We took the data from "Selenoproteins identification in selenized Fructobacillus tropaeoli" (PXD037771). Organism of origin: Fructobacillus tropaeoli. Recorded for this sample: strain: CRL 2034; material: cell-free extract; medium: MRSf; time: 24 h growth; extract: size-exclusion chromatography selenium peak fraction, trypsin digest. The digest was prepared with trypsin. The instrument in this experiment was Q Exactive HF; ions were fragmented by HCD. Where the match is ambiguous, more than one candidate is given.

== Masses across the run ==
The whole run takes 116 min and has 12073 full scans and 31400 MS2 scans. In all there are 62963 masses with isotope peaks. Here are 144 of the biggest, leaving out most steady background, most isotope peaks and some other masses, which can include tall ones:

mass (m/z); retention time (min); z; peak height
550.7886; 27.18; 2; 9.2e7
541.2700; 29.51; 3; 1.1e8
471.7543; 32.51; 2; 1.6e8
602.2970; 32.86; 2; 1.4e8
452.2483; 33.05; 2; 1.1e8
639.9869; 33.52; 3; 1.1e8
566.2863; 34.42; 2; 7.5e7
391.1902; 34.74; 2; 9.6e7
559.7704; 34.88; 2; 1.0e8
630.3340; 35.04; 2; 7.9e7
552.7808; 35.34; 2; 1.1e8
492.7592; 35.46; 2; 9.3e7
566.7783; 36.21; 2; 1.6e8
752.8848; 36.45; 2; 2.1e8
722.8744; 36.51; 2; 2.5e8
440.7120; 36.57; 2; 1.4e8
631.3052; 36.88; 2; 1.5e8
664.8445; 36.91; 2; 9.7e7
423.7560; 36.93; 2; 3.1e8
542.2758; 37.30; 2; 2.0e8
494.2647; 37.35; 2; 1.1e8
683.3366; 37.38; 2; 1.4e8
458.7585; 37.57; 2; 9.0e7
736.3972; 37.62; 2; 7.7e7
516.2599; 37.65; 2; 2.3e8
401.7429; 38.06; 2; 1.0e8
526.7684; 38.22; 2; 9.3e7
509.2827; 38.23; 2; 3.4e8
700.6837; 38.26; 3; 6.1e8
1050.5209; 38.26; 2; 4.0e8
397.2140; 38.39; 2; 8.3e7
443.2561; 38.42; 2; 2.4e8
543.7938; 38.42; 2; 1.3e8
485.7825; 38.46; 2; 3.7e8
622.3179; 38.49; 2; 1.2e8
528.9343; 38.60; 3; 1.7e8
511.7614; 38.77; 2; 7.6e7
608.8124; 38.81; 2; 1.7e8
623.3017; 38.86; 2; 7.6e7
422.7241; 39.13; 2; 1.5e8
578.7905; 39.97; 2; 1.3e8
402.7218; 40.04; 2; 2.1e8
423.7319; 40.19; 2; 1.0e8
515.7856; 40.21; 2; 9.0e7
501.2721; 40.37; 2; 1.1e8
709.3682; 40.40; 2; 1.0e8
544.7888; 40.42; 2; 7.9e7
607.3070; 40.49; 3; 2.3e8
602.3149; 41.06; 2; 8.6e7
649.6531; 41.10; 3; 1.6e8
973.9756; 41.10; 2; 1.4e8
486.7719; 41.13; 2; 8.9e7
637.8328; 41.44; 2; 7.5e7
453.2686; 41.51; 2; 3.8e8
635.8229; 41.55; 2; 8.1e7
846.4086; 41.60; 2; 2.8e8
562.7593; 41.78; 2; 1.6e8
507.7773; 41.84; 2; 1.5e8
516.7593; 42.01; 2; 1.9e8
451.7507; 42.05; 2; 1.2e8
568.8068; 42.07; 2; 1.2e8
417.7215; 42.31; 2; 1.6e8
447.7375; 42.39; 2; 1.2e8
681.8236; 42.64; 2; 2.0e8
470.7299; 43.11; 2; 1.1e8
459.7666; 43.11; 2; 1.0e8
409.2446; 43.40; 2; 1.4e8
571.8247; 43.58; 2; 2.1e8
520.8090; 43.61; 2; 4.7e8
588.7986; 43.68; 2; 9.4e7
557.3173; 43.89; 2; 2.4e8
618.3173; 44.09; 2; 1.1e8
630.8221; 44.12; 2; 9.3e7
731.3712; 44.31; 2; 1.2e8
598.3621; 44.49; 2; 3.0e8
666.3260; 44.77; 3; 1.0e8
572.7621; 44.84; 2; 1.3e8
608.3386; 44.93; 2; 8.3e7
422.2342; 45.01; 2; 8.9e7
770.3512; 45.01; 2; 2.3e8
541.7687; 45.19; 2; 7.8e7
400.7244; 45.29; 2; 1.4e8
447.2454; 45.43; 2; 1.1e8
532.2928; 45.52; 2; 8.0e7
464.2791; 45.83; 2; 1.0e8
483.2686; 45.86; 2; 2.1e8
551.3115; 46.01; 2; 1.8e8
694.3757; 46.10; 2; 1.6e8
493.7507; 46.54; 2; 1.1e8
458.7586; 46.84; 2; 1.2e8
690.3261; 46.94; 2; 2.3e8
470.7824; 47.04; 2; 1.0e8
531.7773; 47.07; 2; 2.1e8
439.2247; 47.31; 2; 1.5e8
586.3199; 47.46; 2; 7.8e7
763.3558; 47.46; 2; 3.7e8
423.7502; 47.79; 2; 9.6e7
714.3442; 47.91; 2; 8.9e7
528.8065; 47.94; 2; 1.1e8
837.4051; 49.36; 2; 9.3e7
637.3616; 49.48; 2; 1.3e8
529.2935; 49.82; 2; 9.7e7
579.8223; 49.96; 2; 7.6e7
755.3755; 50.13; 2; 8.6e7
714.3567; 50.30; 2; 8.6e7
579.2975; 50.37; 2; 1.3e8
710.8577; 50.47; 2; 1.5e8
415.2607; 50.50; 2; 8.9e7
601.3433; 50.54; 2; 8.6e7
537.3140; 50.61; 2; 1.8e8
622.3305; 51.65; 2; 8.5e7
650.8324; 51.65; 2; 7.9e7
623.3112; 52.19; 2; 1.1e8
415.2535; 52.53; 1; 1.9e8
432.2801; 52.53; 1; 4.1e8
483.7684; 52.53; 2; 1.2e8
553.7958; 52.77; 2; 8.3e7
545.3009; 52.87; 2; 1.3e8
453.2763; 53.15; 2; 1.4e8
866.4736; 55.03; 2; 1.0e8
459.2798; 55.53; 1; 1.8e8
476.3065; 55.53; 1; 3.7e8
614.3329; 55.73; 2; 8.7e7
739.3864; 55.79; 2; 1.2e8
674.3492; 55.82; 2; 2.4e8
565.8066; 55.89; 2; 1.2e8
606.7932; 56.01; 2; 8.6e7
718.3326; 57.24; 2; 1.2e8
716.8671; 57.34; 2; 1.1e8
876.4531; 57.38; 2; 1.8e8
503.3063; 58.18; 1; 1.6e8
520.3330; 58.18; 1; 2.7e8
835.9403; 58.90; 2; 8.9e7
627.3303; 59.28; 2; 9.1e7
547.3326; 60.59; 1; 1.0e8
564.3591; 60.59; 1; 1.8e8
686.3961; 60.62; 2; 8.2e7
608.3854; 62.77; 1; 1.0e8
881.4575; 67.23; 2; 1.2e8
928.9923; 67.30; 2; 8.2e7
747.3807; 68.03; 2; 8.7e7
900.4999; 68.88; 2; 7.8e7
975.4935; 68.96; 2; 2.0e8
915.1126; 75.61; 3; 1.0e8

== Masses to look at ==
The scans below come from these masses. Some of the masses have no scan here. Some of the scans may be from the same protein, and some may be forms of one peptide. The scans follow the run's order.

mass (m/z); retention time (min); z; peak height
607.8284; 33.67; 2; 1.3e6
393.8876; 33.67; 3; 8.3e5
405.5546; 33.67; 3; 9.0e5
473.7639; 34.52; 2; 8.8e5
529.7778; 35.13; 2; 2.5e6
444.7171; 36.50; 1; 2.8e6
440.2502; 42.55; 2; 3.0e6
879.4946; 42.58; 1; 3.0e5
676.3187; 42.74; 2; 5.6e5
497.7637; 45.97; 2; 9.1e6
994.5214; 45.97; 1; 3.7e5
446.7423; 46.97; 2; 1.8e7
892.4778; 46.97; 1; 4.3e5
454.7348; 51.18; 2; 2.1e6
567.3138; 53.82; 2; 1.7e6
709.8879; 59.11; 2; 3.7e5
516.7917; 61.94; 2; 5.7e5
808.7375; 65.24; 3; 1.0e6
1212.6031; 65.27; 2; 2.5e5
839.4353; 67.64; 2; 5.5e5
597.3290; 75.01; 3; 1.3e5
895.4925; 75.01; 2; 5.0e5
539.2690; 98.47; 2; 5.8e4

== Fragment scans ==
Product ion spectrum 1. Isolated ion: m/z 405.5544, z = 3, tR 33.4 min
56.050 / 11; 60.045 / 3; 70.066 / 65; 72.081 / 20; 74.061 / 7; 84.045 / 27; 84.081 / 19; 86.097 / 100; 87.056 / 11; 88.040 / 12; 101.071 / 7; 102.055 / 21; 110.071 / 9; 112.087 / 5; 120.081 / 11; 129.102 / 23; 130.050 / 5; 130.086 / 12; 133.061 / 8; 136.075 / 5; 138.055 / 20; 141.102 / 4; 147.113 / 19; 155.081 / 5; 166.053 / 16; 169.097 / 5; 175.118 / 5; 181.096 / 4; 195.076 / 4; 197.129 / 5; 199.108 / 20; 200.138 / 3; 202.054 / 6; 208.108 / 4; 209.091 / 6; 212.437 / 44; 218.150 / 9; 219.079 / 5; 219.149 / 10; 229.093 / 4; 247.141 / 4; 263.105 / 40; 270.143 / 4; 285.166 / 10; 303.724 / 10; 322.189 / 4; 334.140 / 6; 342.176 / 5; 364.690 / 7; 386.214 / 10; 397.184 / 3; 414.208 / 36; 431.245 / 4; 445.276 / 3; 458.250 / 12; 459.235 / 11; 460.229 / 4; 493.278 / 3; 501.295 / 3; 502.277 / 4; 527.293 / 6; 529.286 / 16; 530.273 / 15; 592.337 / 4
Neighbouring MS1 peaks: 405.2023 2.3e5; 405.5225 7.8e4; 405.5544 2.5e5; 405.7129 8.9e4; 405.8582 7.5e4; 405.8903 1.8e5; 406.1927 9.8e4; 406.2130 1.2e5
What it could be:
* RQELENNLAK - 99%
From: UspA family (UspA) (FTRO_0041420, A0A3F3HB29)
Peak assignments: imm L/I = 86.097; b3 = 414.208; imm E-H2O = 84.045; y1-H2O = 129.102; imm E = 102.055; imm K-NH3 = 84.081; y1 = 147.113; y1-NH3 = 130.086; imm N = 87.056; a3 = 386.214; b2 = 285.166; y2 = 218.150; y1 2+ = 74.061; imm Q = 101.071; b4 = 527.293; imm R-NH3 = 112.087; int NNL = 342.176; y4 = 445.276; y2-H2O = 200.138; b3-NH3 = 397.184

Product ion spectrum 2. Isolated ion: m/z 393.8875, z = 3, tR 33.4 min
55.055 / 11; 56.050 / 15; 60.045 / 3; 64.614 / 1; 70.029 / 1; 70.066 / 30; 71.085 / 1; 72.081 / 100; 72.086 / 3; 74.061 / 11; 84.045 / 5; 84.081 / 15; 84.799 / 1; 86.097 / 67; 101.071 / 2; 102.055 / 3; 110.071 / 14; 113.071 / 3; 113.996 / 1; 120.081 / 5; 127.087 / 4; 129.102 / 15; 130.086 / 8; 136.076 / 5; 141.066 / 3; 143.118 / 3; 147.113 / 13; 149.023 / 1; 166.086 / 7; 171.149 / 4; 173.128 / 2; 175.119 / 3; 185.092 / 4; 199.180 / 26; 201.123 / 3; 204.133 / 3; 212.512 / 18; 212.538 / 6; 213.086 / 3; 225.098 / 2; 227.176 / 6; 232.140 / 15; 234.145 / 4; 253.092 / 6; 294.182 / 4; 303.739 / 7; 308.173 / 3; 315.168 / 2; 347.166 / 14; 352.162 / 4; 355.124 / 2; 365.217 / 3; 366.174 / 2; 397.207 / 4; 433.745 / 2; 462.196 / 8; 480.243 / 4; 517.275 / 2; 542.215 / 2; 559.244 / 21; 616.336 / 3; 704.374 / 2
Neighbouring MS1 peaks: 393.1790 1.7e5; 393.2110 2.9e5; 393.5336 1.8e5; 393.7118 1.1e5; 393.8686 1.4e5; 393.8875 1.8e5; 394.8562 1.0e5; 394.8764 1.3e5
What it could be:
* VVDHLVANQGK - 99%
From: UDP-N-acetylmuramoyl-tripeptide--D-alanyl-D-alanine ligase (murF, A0ABN9YU68)
Peak assignments: imm V = 72.081; imm L/I = 86.097; imm K-NH3 = 84.081; y1-H2O = 129.102; imm H = 110.071; y1 = 147.113; y1 2+ = 74.061; y1-NH3 = 130.086; int DH = 253.092; imm Q-NH3 = 84.045; int VDH = 352.162; a2 = 171.149; b9-NH3 2+ = 480.243; y7 2+ = 365.217; y6 = 616.336; y2 = 204.133; imm Q = 101.071; y5 = 517.275; int DH-CO = 225.098; int DHL = 366.174; y8 2+ = 433.745; y3-NH3 = 315.168

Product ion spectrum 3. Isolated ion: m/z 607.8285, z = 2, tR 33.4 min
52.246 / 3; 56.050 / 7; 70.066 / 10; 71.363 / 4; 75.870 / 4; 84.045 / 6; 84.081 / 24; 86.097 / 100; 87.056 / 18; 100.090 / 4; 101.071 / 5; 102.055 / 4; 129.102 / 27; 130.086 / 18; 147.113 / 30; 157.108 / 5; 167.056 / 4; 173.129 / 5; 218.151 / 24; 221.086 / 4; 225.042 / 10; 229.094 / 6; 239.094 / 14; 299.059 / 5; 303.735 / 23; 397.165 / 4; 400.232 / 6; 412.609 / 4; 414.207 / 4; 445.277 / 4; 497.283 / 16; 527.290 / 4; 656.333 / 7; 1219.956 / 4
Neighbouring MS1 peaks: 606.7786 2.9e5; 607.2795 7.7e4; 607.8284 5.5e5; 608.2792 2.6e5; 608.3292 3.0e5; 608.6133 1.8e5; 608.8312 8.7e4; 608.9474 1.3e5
Same neutral mass as scan 1, at another charge and at about the same time. Recurring here: scan 1's b3, b4, y1, y2 and y4.
What it could be:
* RQELENNLAK - 99%
From: UspA family (UspA) (FTRO_0041420, A0A3F3HB29)
Peak assignments: imm L/I = 86.097; y1 = 147.113; y1-H2O = 129.102; imm K-NH3 = 84.081; y2 = 218.151; y1-NH3 = 130.086; imm N = 87.056; b5 = 656.333; imm E-H2O = 84.045; int NN = 229.094; imm Q = 101.071; imm E = 102.055; b3 = 414.207; b4 = 527.290; y4 = 445.277

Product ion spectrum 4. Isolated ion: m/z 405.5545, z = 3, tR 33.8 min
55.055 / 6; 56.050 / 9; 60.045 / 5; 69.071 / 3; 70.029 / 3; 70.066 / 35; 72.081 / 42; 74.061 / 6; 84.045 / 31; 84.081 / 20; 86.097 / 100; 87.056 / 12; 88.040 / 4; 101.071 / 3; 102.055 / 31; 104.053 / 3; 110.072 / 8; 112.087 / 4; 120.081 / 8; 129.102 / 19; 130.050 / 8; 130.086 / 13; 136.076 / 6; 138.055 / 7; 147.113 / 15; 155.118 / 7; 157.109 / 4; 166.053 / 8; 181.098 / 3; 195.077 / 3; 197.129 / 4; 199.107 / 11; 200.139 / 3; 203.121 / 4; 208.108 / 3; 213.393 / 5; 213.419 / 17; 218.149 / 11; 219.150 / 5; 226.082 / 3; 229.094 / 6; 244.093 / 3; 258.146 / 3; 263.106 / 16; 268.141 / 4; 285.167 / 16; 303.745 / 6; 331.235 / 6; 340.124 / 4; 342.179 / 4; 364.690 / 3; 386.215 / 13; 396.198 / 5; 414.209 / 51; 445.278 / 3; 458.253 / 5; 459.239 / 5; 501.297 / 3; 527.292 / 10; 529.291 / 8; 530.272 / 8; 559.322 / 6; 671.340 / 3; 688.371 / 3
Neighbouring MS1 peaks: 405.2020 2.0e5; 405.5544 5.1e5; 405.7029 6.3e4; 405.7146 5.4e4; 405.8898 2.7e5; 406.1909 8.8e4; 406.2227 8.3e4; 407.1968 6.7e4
The same precursor as scan 1 and at about the same time. Shared peaks include scan 1's b2, b3, b4, y1, y1 2+, y2 and y4.
What it could be:
* RQELENNLAK - 99%
From: UspA family (UspA) (FTRO_0041420, A0A3F3HB29)
Peak assignments: imm L/I = 86.097; b3 = 414.209; imm E = 102.055; imm E-H2O = 84.045; imm K-NH3 = 84.081; y1-H2O = 129.102; b2 = 285.167; y1 = 147.113; a3 = 386.215; y1-NH3 = 130.086; imm N = 87.056; y2 = 218.149; b4 = 527.292; y1 2+ = 74.061; y5 = 559.322; y3 = 331.235; b3-H2O = 396.198; imm R-NH3 = 112.087; int NNL = 342.179; b2-NH3 = 268.141; y4 = 445.278; y6-NH3 = 671.340; y2-H2O = 200.139; y6 = 688.371; imm Q = 101.071

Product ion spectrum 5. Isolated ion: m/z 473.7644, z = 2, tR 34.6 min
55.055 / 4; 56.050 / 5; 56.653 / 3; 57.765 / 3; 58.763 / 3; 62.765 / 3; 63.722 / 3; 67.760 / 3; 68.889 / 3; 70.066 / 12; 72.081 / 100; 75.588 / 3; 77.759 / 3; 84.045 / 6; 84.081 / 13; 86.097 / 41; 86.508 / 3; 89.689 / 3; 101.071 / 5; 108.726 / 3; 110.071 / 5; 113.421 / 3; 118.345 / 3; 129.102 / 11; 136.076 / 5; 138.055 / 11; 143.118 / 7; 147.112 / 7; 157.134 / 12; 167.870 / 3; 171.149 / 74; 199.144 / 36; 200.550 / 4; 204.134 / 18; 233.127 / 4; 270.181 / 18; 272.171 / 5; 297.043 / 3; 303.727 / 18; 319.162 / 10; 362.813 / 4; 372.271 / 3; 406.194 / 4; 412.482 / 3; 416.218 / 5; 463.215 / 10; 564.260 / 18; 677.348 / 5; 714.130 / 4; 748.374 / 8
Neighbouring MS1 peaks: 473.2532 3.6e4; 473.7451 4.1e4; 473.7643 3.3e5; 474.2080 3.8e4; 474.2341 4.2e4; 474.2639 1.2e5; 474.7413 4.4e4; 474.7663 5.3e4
What it could be:
* VVAITGSN[Deamidated]GK - 99%
From: UDP-N-acetylmuramoyl-tripeptide--D-alanyl-D-alanine ligase (murF, A0ABN9YU68)
Peak assignments: imm V = 72.081; a2 = 171.149; imm L/I = 86.097; b2 = 199.144; y2 = 204.134; y6 = 564.260; b3 = 270.181; imm K-NH3 = 84.081; y1-H2O = 129.102; y3 = 319.162; y5 = 463.215; y8 = 748.374; y1 = 147.112; y7 = 677.348; y4 = 406.194

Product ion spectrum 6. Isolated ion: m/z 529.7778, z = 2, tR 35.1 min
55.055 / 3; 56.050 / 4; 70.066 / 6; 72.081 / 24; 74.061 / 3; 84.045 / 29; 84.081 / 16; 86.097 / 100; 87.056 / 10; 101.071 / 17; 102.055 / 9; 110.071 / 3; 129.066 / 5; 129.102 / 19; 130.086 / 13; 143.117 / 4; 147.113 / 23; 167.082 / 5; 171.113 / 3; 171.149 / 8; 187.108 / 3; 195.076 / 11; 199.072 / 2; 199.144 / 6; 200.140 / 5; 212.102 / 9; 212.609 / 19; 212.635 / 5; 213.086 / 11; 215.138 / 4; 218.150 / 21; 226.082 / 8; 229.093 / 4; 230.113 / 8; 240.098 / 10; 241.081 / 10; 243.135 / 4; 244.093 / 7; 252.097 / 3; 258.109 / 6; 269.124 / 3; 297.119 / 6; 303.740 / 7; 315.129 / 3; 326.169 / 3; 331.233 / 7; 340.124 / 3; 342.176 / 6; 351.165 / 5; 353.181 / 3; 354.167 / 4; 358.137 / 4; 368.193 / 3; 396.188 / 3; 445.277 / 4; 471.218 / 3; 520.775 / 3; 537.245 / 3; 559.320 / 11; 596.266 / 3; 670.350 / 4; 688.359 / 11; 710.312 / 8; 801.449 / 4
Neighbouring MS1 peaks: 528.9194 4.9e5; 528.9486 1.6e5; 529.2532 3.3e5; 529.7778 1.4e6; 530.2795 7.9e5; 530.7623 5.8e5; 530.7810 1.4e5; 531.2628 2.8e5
Compared with scan 1, this peptide measures about 156.10 Da lighter. The peaks in common include that scan's y1, y2 and y4. Shifted by that mass: that scan's b3 to 258.109 (b2 here).
What it could be:
* QELENNLAK - 99%
From: UspA family (UspA) (FTRO_0041420, A0A3F3HB29)
Peak assignments: imm L/I = 86.097; imm E-H2O = 84.045; y1 = 147.113; y2 = 218.150; y1-H2O = 129.102; a1 = 101.071; imm K-NH3 = 84.081; y1-NH3 = 130.086; y5 = 559.320; y6 = 688.359; b2-NH3 = 241.081; imm N = 87.056; b2-H2O = 240.098; imm E = 102.055; a2 = 230.113; b6-H2O = 710.312; int EN-H2O = 226.082; y3 = 331.233; int EN = 244.093; b2 = 258.109; int NNL = 342.176; y2-H2O = 200.140; int EL-CO = 215.138; y6-H2O = 670.350; b3-NH3 = 354.167; y7 = 801.449; y4 = 445.277; int EL = 243.135; int NN = 229.093; int ENN = 358.137; b3-H2O = 353.181; parent-H2O 2+ = 520.775; int ENN-H2O = 340.124; b5-H2O = 596.266; int LENN = 471.218

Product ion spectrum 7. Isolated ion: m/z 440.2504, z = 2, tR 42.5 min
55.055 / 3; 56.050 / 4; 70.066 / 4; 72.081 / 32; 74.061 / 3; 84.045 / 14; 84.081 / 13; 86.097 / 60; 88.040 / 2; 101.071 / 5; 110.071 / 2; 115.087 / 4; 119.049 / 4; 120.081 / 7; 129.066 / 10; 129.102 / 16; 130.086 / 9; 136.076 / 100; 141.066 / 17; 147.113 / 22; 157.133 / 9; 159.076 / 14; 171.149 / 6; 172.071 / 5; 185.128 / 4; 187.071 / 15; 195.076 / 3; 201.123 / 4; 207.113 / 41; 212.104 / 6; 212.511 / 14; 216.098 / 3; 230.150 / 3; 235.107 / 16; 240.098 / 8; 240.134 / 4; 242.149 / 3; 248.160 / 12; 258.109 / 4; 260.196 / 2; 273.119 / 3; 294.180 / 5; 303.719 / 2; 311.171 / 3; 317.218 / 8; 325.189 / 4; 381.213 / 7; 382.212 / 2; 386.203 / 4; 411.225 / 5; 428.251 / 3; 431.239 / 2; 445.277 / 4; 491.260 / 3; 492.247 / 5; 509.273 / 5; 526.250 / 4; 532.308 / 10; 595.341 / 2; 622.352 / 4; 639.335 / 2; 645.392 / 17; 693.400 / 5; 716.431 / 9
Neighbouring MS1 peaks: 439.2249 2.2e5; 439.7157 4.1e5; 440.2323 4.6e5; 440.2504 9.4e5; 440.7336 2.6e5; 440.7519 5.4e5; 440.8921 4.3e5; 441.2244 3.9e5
What it could be:
* YALSQGLK - 99%
From: UspA family (UspA) (FTRO_0041420, A0A3F3HB29)
Peak assignments: imm Y = 136.076; imm L/I = 86.097; a2 = 207.113; y1 = 147.113; y6 = 645.392; y1-H2O = 129.102; b2 = 235.107; imm Q-NH3 = 84.045; imm K-NH3 = 84.081; y5 = 532.308; int AL-CO = 157.133; y7 = 716.431; y1-NH3 = 130.086; y3 = 317.218; imm Q = 101.071; int AL = 185.128; int LS = 201.123; y4 = 445.277; int LSQG = 386.203; int SQ = 216.098; int SQG = 273.119; y4-NH3 = 428.251; y2 = 260.196

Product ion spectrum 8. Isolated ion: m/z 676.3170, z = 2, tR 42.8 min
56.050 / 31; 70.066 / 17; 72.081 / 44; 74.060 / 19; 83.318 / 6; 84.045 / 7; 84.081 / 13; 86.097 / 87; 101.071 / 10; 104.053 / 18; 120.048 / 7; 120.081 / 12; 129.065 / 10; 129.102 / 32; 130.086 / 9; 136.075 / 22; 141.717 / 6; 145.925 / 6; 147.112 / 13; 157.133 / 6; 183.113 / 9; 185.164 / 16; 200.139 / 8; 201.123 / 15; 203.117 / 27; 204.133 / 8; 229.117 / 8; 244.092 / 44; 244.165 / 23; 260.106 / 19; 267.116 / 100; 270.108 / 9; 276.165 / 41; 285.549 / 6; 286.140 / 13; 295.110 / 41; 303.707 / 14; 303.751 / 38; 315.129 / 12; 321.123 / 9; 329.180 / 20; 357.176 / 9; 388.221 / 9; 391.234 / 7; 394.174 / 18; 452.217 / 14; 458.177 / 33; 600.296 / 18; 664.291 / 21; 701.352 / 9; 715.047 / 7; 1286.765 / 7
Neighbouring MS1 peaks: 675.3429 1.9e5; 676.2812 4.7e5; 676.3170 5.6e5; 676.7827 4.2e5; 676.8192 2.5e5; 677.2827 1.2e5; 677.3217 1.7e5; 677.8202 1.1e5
What it could be:
* AGDLASFNNADTR - 30%
* another sequence or form - 70%
From: MFS family (AraJ) (R53137_KAKDMLNK_00047, A0ABN9YJB6), if the peptide is right
Peak assignments: imm L/I = 86.097; b3 = 244.092; y2 = 276.165; a4 = 329.180; imm T = 74.060; int GDL = 286.140; imm F = 120.081; b2 = 129.065; a2 = 101.071; b4 = 357.176

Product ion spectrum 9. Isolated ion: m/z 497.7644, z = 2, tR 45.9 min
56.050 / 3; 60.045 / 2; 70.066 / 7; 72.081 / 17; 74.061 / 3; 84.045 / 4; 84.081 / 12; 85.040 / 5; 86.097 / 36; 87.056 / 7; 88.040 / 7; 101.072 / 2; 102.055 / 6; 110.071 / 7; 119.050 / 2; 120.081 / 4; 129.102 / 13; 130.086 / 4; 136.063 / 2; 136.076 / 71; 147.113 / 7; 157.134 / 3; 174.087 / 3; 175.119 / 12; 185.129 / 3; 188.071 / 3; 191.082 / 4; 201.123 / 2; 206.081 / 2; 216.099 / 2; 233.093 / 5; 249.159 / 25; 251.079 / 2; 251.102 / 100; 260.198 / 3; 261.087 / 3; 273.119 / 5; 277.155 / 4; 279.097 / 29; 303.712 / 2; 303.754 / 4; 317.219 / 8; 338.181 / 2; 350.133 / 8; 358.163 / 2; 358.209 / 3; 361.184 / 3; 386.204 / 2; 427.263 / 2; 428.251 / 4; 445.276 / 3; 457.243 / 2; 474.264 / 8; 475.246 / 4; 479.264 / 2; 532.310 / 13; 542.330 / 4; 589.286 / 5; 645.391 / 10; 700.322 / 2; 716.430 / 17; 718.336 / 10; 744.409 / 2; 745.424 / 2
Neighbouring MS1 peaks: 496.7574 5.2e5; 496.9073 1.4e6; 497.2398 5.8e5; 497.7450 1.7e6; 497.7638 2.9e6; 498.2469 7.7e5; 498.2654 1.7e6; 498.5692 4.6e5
Compared with scan 7, the neutral mass is about 115.03 Da heavier. Recurring here: that scan's y1, y2, y3, y4, y5, y6 and y7. Shifted by that mass: scan 7's b2 to 350.133 (b3 here).
What it could be:
* DYALSQGLK - 99%
From: UspA family (UspA) (FTRO_0041420, A0A3F3HB29)
Peak assignments: a2 = 251.102; imm Y = 136.076; imm L/I = 86.097; b2 = 279.097; y7 = 716.430; y5 = 532.310; y1-H2O = 129.102; imm K-NH3 = 84.081; y6 = 645.391; y3 = 317.219; b3 = 350.133; a1 = 88.040; y1 = 147.113; int SQG = 273.119; imm Q-NH3 = 84.045; y1-NH3 = 130.086; y4-NH3 = 428.251; y2 = 260.198; int AL = 185.129; y4 = 445.276; b2-H2O = 261.087; int AL-CO = 157.134; int SQ = 216.099; int LSQG = 386.204; imm S = 60.045; imm Q = 101.072; int LS = 201.123; y4-H2O = 427.263

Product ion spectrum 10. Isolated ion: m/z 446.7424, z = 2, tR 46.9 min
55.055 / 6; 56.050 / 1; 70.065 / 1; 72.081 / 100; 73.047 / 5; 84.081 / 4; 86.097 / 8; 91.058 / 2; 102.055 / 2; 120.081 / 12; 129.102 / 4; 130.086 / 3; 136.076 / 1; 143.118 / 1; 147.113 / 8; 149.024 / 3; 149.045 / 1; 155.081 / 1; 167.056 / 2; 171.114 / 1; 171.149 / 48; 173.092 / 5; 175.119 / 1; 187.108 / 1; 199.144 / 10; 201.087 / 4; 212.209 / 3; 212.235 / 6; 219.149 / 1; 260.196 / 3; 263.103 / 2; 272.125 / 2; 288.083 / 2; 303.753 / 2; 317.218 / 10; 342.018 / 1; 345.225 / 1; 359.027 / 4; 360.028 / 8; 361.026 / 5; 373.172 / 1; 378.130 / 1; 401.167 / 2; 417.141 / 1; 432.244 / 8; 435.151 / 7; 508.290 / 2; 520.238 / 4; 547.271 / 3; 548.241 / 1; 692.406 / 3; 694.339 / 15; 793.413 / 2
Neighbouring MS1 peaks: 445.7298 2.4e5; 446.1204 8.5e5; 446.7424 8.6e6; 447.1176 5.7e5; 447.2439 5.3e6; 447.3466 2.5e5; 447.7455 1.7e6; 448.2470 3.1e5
What it could be:
* VVFDDGIK - 99%
From: UspA family (UspA) (FTRO_0041420, A0A3F3HB29)
Peak assignments: imm V = 72.081; a2 = 171.149; y6 = 694.339; imm F = 120.081; y3 = 317.218; b2 = 199.144; y4 = 432.244; imm L/I = 86.097; y1 = 147.113; int FDDG = 435.151; imm K-NH3 = 84.081; y1-H2O = 129.102; y5 = 547.271; y1-NH3 = 130.086; y2 = 260.196; int DDG = 288.083; y7 = 793.413; int DDGI = 401.167; int FD = 263.103; int FDD = 378.130; int GI = 171.114; int GI-CO = 143.118

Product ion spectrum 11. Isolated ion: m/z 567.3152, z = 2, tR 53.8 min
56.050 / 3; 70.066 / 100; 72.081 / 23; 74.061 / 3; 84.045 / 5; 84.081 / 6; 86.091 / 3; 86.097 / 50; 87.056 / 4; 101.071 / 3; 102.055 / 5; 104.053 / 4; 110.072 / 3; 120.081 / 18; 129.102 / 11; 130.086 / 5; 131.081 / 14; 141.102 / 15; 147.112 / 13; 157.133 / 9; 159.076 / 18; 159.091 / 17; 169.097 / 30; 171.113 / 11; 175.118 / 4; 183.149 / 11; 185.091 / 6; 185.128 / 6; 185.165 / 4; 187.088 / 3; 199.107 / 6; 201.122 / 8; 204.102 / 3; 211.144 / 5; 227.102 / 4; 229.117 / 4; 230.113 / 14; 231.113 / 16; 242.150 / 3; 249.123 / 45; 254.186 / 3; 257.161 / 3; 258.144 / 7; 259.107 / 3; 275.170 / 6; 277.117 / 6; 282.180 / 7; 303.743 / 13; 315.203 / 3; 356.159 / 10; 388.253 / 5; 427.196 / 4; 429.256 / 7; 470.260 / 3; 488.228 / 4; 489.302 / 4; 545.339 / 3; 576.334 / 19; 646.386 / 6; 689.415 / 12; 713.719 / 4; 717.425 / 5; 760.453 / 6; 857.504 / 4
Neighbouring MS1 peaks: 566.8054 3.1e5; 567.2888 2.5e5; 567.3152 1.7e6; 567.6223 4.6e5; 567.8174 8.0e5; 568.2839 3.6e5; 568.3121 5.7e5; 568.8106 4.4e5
What it could be:
* EFPAISTLQK - 99%
From: NADH-flavin reductase (YwnB) (FTRO_0012410, A0A3F3GYL7)
Peak assignments: imm P = 70.066; imm L/I = 86.097; a2 = 249.123; int PA = 169.097; y5 = 576.334; imm F = 120.081; int PA-CO = 141.102; y1 = 147.112; y6 = 689.415; y1-H2O = 129.102; b3-H2O = 356.159; int AI-CO = 157.133; int IS = 201.122; y8 2+ = 429.256; int PAI = 282.180; y2-NH3 = 258.144; imm K-NH3 = 84.081; y7 = 760.453; y2 = 275.170; int AI = 185.128; b2 = 277.117; a1 = 102.055; y1-NH3 = 130.086; imm E-H2O = 84.045; y3 = 388.253; y8 = 857.504; y4 = 489.302; b4-H2O = 427.196; int PAIST = 470.260; imm Q = 101.071; int LQ = 242.150; imm T = 74.061; y2-H2O = 257.161; b2-H2O = 259.107

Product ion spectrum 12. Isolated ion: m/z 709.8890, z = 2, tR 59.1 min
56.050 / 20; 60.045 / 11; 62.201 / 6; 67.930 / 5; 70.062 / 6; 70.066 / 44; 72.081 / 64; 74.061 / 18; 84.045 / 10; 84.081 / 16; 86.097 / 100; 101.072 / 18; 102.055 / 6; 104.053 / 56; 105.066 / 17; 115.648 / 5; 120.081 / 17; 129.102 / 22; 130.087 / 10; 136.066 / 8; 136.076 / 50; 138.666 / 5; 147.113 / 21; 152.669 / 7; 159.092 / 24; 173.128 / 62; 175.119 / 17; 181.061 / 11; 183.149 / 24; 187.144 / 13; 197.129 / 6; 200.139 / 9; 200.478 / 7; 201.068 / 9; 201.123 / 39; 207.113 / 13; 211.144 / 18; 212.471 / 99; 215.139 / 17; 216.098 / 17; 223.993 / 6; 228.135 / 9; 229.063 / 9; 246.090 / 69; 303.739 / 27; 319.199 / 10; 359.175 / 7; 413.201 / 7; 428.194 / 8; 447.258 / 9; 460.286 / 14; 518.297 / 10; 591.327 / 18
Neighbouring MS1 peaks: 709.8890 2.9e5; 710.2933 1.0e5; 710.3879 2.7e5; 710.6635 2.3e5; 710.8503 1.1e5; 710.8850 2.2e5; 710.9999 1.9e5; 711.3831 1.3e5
What it could be:
* MNLSLQTIAQATK - 80%
* another sequence or form - 20%
From: UDP-N-acetylmuramoyl-tripeptide--D-alanyl-D-alanine ligase (murF, A0ABN9YU68), if the peptide is right
Peak assignments: imm L/I = 86.097; b2 = 246.090; imm M = 104.053; y1-H2O = 129.102; y1 = 147.113; imm T = 74.061; imm Q = 101.072; imm K-NH3 = 84.081; imm S = 60.045; imm Q-NH3 = 84.045; y3 = 319.199; y5 = 518.297; y1-NH3 = 130.087; y4 = 447.258; b2-NH3 = 229.063; b4-H2O = 428.194; b3 = 359.175

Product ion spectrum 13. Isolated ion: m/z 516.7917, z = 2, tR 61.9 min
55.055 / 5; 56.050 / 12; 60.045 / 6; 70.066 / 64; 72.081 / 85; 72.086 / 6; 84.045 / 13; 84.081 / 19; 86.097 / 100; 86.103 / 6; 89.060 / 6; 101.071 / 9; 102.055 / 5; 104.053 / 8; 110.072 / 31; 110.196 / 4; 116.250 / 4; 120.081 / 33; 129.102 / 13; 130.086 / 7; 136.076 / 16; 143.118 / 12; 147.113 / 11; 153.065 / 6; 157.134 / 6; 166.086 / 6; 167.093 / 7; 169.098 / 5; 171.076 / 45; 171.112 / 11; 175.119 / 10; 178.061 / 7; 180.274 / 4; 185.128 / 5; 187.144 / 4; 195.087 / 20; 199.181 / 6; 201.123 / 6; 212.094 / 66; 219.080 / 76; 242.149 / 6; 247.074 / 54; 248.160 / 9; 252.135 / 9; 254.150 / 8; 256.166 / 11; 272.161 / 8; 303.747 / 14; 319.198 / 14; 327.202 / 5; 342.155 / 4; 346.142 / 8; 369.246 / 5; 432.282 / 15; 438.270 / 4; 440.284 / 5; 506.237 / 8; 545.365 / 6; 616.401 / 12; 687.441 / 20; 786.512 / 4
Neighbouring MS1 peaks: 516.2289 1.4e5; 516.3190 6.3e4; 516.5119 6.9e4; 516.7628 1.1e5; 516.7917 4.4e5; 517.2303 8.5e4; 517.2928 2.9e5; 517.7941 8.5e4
What it could be:
* DMVAAILATK - 99%
From: UDP-N-acetylmuramoyl-tripeptide--D-alanyl-D-alanine ligase (murF, A0ABN9YU68)
Peak assignments: imm L/I = 86.097; imm V = 72.081; a2 = 219.080; b2 = 247.074; y7 = 687.441; imm K-NH3 = 84.081; y4 = 432.282; y3 = 319.198; y1-H2O = 129.102; int VA-CO = 143.118; y6 = 616.401; y1 = 147.113; int AAI = 256.166; int VA = 171.112; y2 = 248.160; b3 = 346.142; imm M = 104.053; y1-NH3 = 130.086; y5 = 545.365; int VAA = 242.149; int AI-CO = 157.134; int AI = 185.128; int AAIL = 369.246; y8 = 786.512

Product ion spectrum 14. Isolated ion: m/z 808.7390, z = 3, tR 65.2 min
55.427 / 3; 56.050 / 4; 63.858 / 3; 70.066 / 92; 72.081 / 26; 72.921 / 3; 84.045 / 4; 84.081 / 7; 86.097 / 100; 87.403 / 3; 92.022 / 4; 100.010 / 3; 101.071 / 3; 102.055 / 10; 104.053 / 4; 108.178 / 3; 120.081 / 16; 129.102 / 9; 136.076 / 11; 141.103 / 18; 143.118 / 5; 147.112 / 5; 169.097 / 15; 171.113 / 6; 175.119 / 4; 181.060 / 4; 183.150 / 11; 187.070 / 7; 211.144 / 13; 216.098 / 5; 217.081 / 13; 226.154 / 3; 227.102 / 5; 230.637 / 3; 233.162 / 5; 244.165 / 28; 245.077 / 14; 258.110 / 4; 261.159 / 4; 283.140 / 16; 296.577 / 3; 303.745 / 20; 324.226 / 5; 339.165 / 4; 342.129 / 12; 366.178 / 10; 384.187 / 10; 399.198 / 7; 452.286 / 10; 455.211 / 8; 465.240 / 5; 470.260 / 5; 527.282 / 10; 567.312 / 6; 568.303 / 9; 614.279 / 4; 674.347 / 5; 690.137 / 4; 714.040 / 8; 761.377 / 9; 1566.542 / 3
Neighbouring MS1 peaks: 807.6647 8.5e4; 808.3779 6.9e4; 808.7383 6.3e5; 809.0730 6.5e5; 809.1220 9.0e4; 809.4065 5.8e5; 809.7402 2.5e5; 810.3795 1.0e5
What it could be:
* DEPLLQDAEGLPANTVSFGPEPK - 90%
From: UDP-N-acetylmuramoyl-tripeptide--D-alanyl-D-alanine ligase (murF, A0ABN9YU68)
Peak assignments: imm L/I = 86.097; imm P = 70.066; y2 = 244.165; imm V = 72.081; int PA-CO = 141.103; imm F = 120.081; int PAN = 283.140; int PA = 169.097; b2 = 245.077; int PL = 211.144; a2 = 217.081; b3 = 342.129; int PL-CO = 183.150; int PANT = 384.187; imm E = 102.055; y5 = 527.282; int PLLQ = 452.286; b5 = 568.303; y7 = 761.377; y1-H2O = 129.102; b4 = 455.211; imm K-NH3 = 84.081; int DA = 187.070; int PLLQD = 567.312; int GL = 171.113; int EP = 227.102; y6 = 674.347; int NT = 216.098; int GL-CO = 143.118; y4 = 470.260; y1 = 147.112; int PLL = 324.226; imm E-H2O = 84.045; int AEG = 258.110; imm Q = 101.071; y2-H2O = 226.154

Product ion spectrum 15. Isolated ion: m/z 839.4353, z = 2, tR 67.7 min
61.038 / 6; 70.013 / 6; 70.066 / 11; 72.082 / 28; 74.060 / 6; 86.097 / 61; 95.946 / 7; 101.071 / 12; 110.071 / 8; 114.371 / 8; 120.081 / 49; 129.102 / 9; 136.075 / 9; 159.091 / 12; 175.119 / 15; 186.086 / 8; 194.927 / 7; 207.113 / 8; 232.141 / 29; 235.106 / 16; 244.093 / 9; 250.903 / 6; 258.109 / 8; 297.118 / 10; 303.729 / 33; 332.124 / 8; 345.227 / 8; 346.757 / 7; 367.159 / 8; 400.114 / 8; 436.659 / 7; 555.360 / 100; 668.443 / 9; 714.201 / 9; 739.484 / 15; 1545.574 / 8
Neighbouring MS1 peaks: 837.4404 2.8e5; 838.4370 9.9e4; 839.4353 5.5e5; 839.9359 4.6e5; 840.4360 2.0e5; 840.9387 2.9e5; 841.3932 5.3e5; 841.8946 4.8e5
What it could be:
* FSDQGQEFAIPLLGR - 99%
From: UDP-N-acetylmuramoyl-tripeptide--D-alanyl-D-alanine ligase (murF, A0ABN9YU68)
Peak assignments: y5 = 555.360; imm L/I = 86.097; imm F = 120.081; y2 = 232.141; b2 = 235.106; y1 = 175.119; y7 = 739.484; imm Q = 101.071; imm P = 70.066; int DQ = 244.093; y6 = 668.443; int QG = 186.086; b3-H2O = 332.124; y3 = 345.227; int QE = 258.109; a2 = 207.113

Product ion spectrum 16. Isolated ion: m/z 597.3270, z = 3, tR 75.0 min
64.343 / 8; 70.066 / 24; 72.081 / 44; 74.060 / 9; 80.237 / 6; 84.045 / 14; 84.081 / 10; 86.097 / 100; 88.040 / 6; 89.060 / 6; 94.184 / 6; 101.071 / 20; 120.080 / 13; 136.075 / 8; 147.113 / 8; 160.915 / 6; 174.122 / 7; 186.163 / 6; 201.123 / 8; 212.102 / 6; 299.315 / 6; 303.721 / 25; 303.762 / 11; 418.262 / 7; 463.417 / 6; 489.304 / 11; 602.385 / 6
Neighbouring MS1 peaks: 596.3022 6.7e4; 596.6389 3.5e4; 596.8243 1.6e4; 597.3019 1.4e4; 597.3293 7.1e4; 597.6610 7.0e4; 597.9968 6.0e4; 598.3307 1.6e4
What it could be:
* VGQAFDLDLQTIASALK - 90%
From: UDP-N-acetylmuramoyl-tripeptide--D-alanyl-D-alanine ligase (murF, A0ABN9YU68)
Peak assignments: imm L/I = 86.097; imm V = 72.081; imm Q = 101.071; imm Q-NH3 = 84.045; imm F = 120.080; y5 = 489.304; imm K-NH3 = 84.081; y1 2+ = 74.060; y1 = 147.113; y4-NH3 2+ = 201.123; y4 = 418.262; y6 = 602.385; imm D = 88.040

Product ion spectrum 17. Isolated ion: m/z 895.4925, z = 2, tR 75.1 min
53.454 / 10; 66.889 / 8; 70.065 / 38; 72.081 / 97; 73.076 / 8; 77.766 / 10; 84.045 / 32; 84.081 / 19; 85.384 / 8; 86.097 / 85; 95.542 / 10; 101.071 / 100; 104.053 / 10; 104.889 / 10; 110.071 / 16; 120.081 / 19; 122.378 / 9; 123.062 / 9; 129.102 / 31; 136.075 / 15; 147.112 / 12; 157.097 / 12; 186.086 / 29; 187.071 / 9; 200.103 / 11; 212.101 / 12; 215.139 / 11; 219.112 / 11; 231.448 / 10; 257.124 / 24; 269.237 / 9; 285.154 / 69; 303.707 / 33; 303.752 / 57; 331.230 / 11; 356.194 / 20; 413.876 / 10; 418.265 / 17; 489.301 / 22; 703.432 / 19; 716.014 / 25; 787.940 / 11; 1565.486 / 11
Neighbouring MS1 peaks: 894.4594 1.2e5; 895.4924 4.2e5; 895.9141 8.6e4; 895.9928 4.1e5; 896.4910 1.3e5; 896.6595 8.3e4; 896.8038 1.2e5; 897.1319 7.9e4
The same neutral mass as scan 16, at another charge and at about the same time. Recurring here: scan 16's y1, y4 and y5.
What it could be:
* VGQAFDLDLQTIASALK - 99%
From: UDP-N-acetylmuramoyl-tripeptide--D-alanyl-D-alanine ligase (murF, A0ABN9YU68)
Peak assignments: imm Q = 101.071; imm V = 72.081; imm L/I = 86.097; b3 = 285.154; imm Q-NH3 = 84.045; a2 = 129.102; int GQ = 186.086; int GQA = 257.124; y5 = 489.301; b4 = 356.194; imm K-NH3 = 84.081; imm F = 120.081; y7 = 703.432; y4 = 418.265; y1 = 147.112; b2 = 157.097; y3 = 331.230; int QA = 200.103; int TI = 215.139; int AF = 219.112

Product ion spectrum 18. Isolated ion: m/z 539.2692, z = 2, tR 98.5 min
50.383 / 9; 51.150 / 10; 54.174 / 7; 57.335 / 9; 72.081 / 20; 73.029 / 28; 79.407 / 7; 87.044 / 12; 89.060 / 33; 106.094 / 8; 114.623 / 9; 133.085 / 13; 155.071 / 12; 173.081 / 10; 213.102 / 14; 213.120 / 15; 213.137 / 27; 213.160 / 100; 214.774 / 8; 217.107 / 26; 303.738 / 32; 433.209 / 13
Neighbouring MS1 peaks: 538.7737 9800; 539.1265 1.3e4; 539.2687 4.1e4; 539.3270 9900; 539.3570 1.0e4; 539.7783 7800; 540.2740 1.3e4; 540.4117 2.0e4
What it could be: none found

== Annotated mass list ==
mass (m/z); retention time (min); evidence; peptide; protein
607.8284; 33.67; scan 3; RQELENNLAK; UspA family (UspA) (A0A3F3HB29)
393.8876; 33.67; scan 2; VVDHLVANQGK; murF
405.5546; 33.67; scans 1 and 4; RQELENNLAK; UspA family (UspA) (A0A3F3HB29)
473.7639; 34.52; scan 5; VVAITGSN[Deamidated]GK; murF
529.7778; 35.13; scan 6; QELENNLAK; UspA family (UspA) (A0A3F3HB29)
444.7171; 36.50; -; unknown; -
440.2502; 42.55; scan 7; YALSQGLK; UspA family (UspA) (A0A3F3HB29)
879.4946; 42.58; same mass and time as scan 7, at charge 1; YALSQGLK; UspA family (UspA) (A0A3F3HB29)
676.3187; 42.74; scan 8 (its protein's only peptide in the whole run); AGDLASFNNADTR (only a guess); MFS family (AraJ) (A0ABN9YJB6), if the peptide is right (rests on one peptide)
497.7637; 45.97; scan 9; DYALSQGLK; UspA family (UspA) (A0A3F3HB29)
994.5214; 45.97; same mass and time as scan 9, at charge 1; DYALSQGLK; UspA family (UspA) (A0A3F3HB29)
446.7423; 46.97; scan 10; VVFDDGIK; UspA family (UspA) (A0A3F3HB29)
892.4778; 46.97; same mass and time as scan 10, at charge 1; VVFDDGIK; UspA family (UspA) (A0A3F3HB29)
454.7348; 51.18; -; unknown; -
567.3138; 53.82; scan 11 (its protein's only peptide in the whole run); EFPAISTLQK; NADH-flavin reductase (YwnB) (A0A3F3GYL7) (rests on one peptide)
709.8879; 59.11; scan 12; MNLSLQTIAQATK (uncertain); murF, if the peptide is right
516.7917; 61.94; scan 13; DMVAAILATK; murF
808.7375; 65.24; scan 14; DEPLLQDAEGLPANTVSFGPEPK; murF
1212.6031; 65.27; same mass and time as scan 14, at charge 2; DEPLLQDAEGLPANTVSFGPEPK; murF
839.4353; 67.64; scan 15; FSDQGQEFAIPLLGR; murF
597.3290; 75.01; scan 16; VGQAFDLDLQTIASALK; murF
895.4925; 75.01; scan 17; VGQAFDLDLQTIASALK; murF
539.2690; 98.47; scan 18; unknown; -

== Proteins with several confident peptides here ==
- Scans 1, 3, 4, 6, 7, 9 and 10: 5 peptides of UspA family (UspA) (FTRO_0041420, A0A3F3HB29). These scans cover residues 70-79, 82-90 and 94-101 of its 153 residues.
- Scans 2, 5, 13, 14, 15, 16 and 17: 6 peptides of UDP-N-acetylmuramoyl-tripeptide--D-alanyl-D-alanine ligase (murF, A0ABN9YU68). These scans cover residues 103-112, 117-126, 221-243, 254-268, 280-296 and 438-448 of its 454 residues. Scan 12 may belong here too.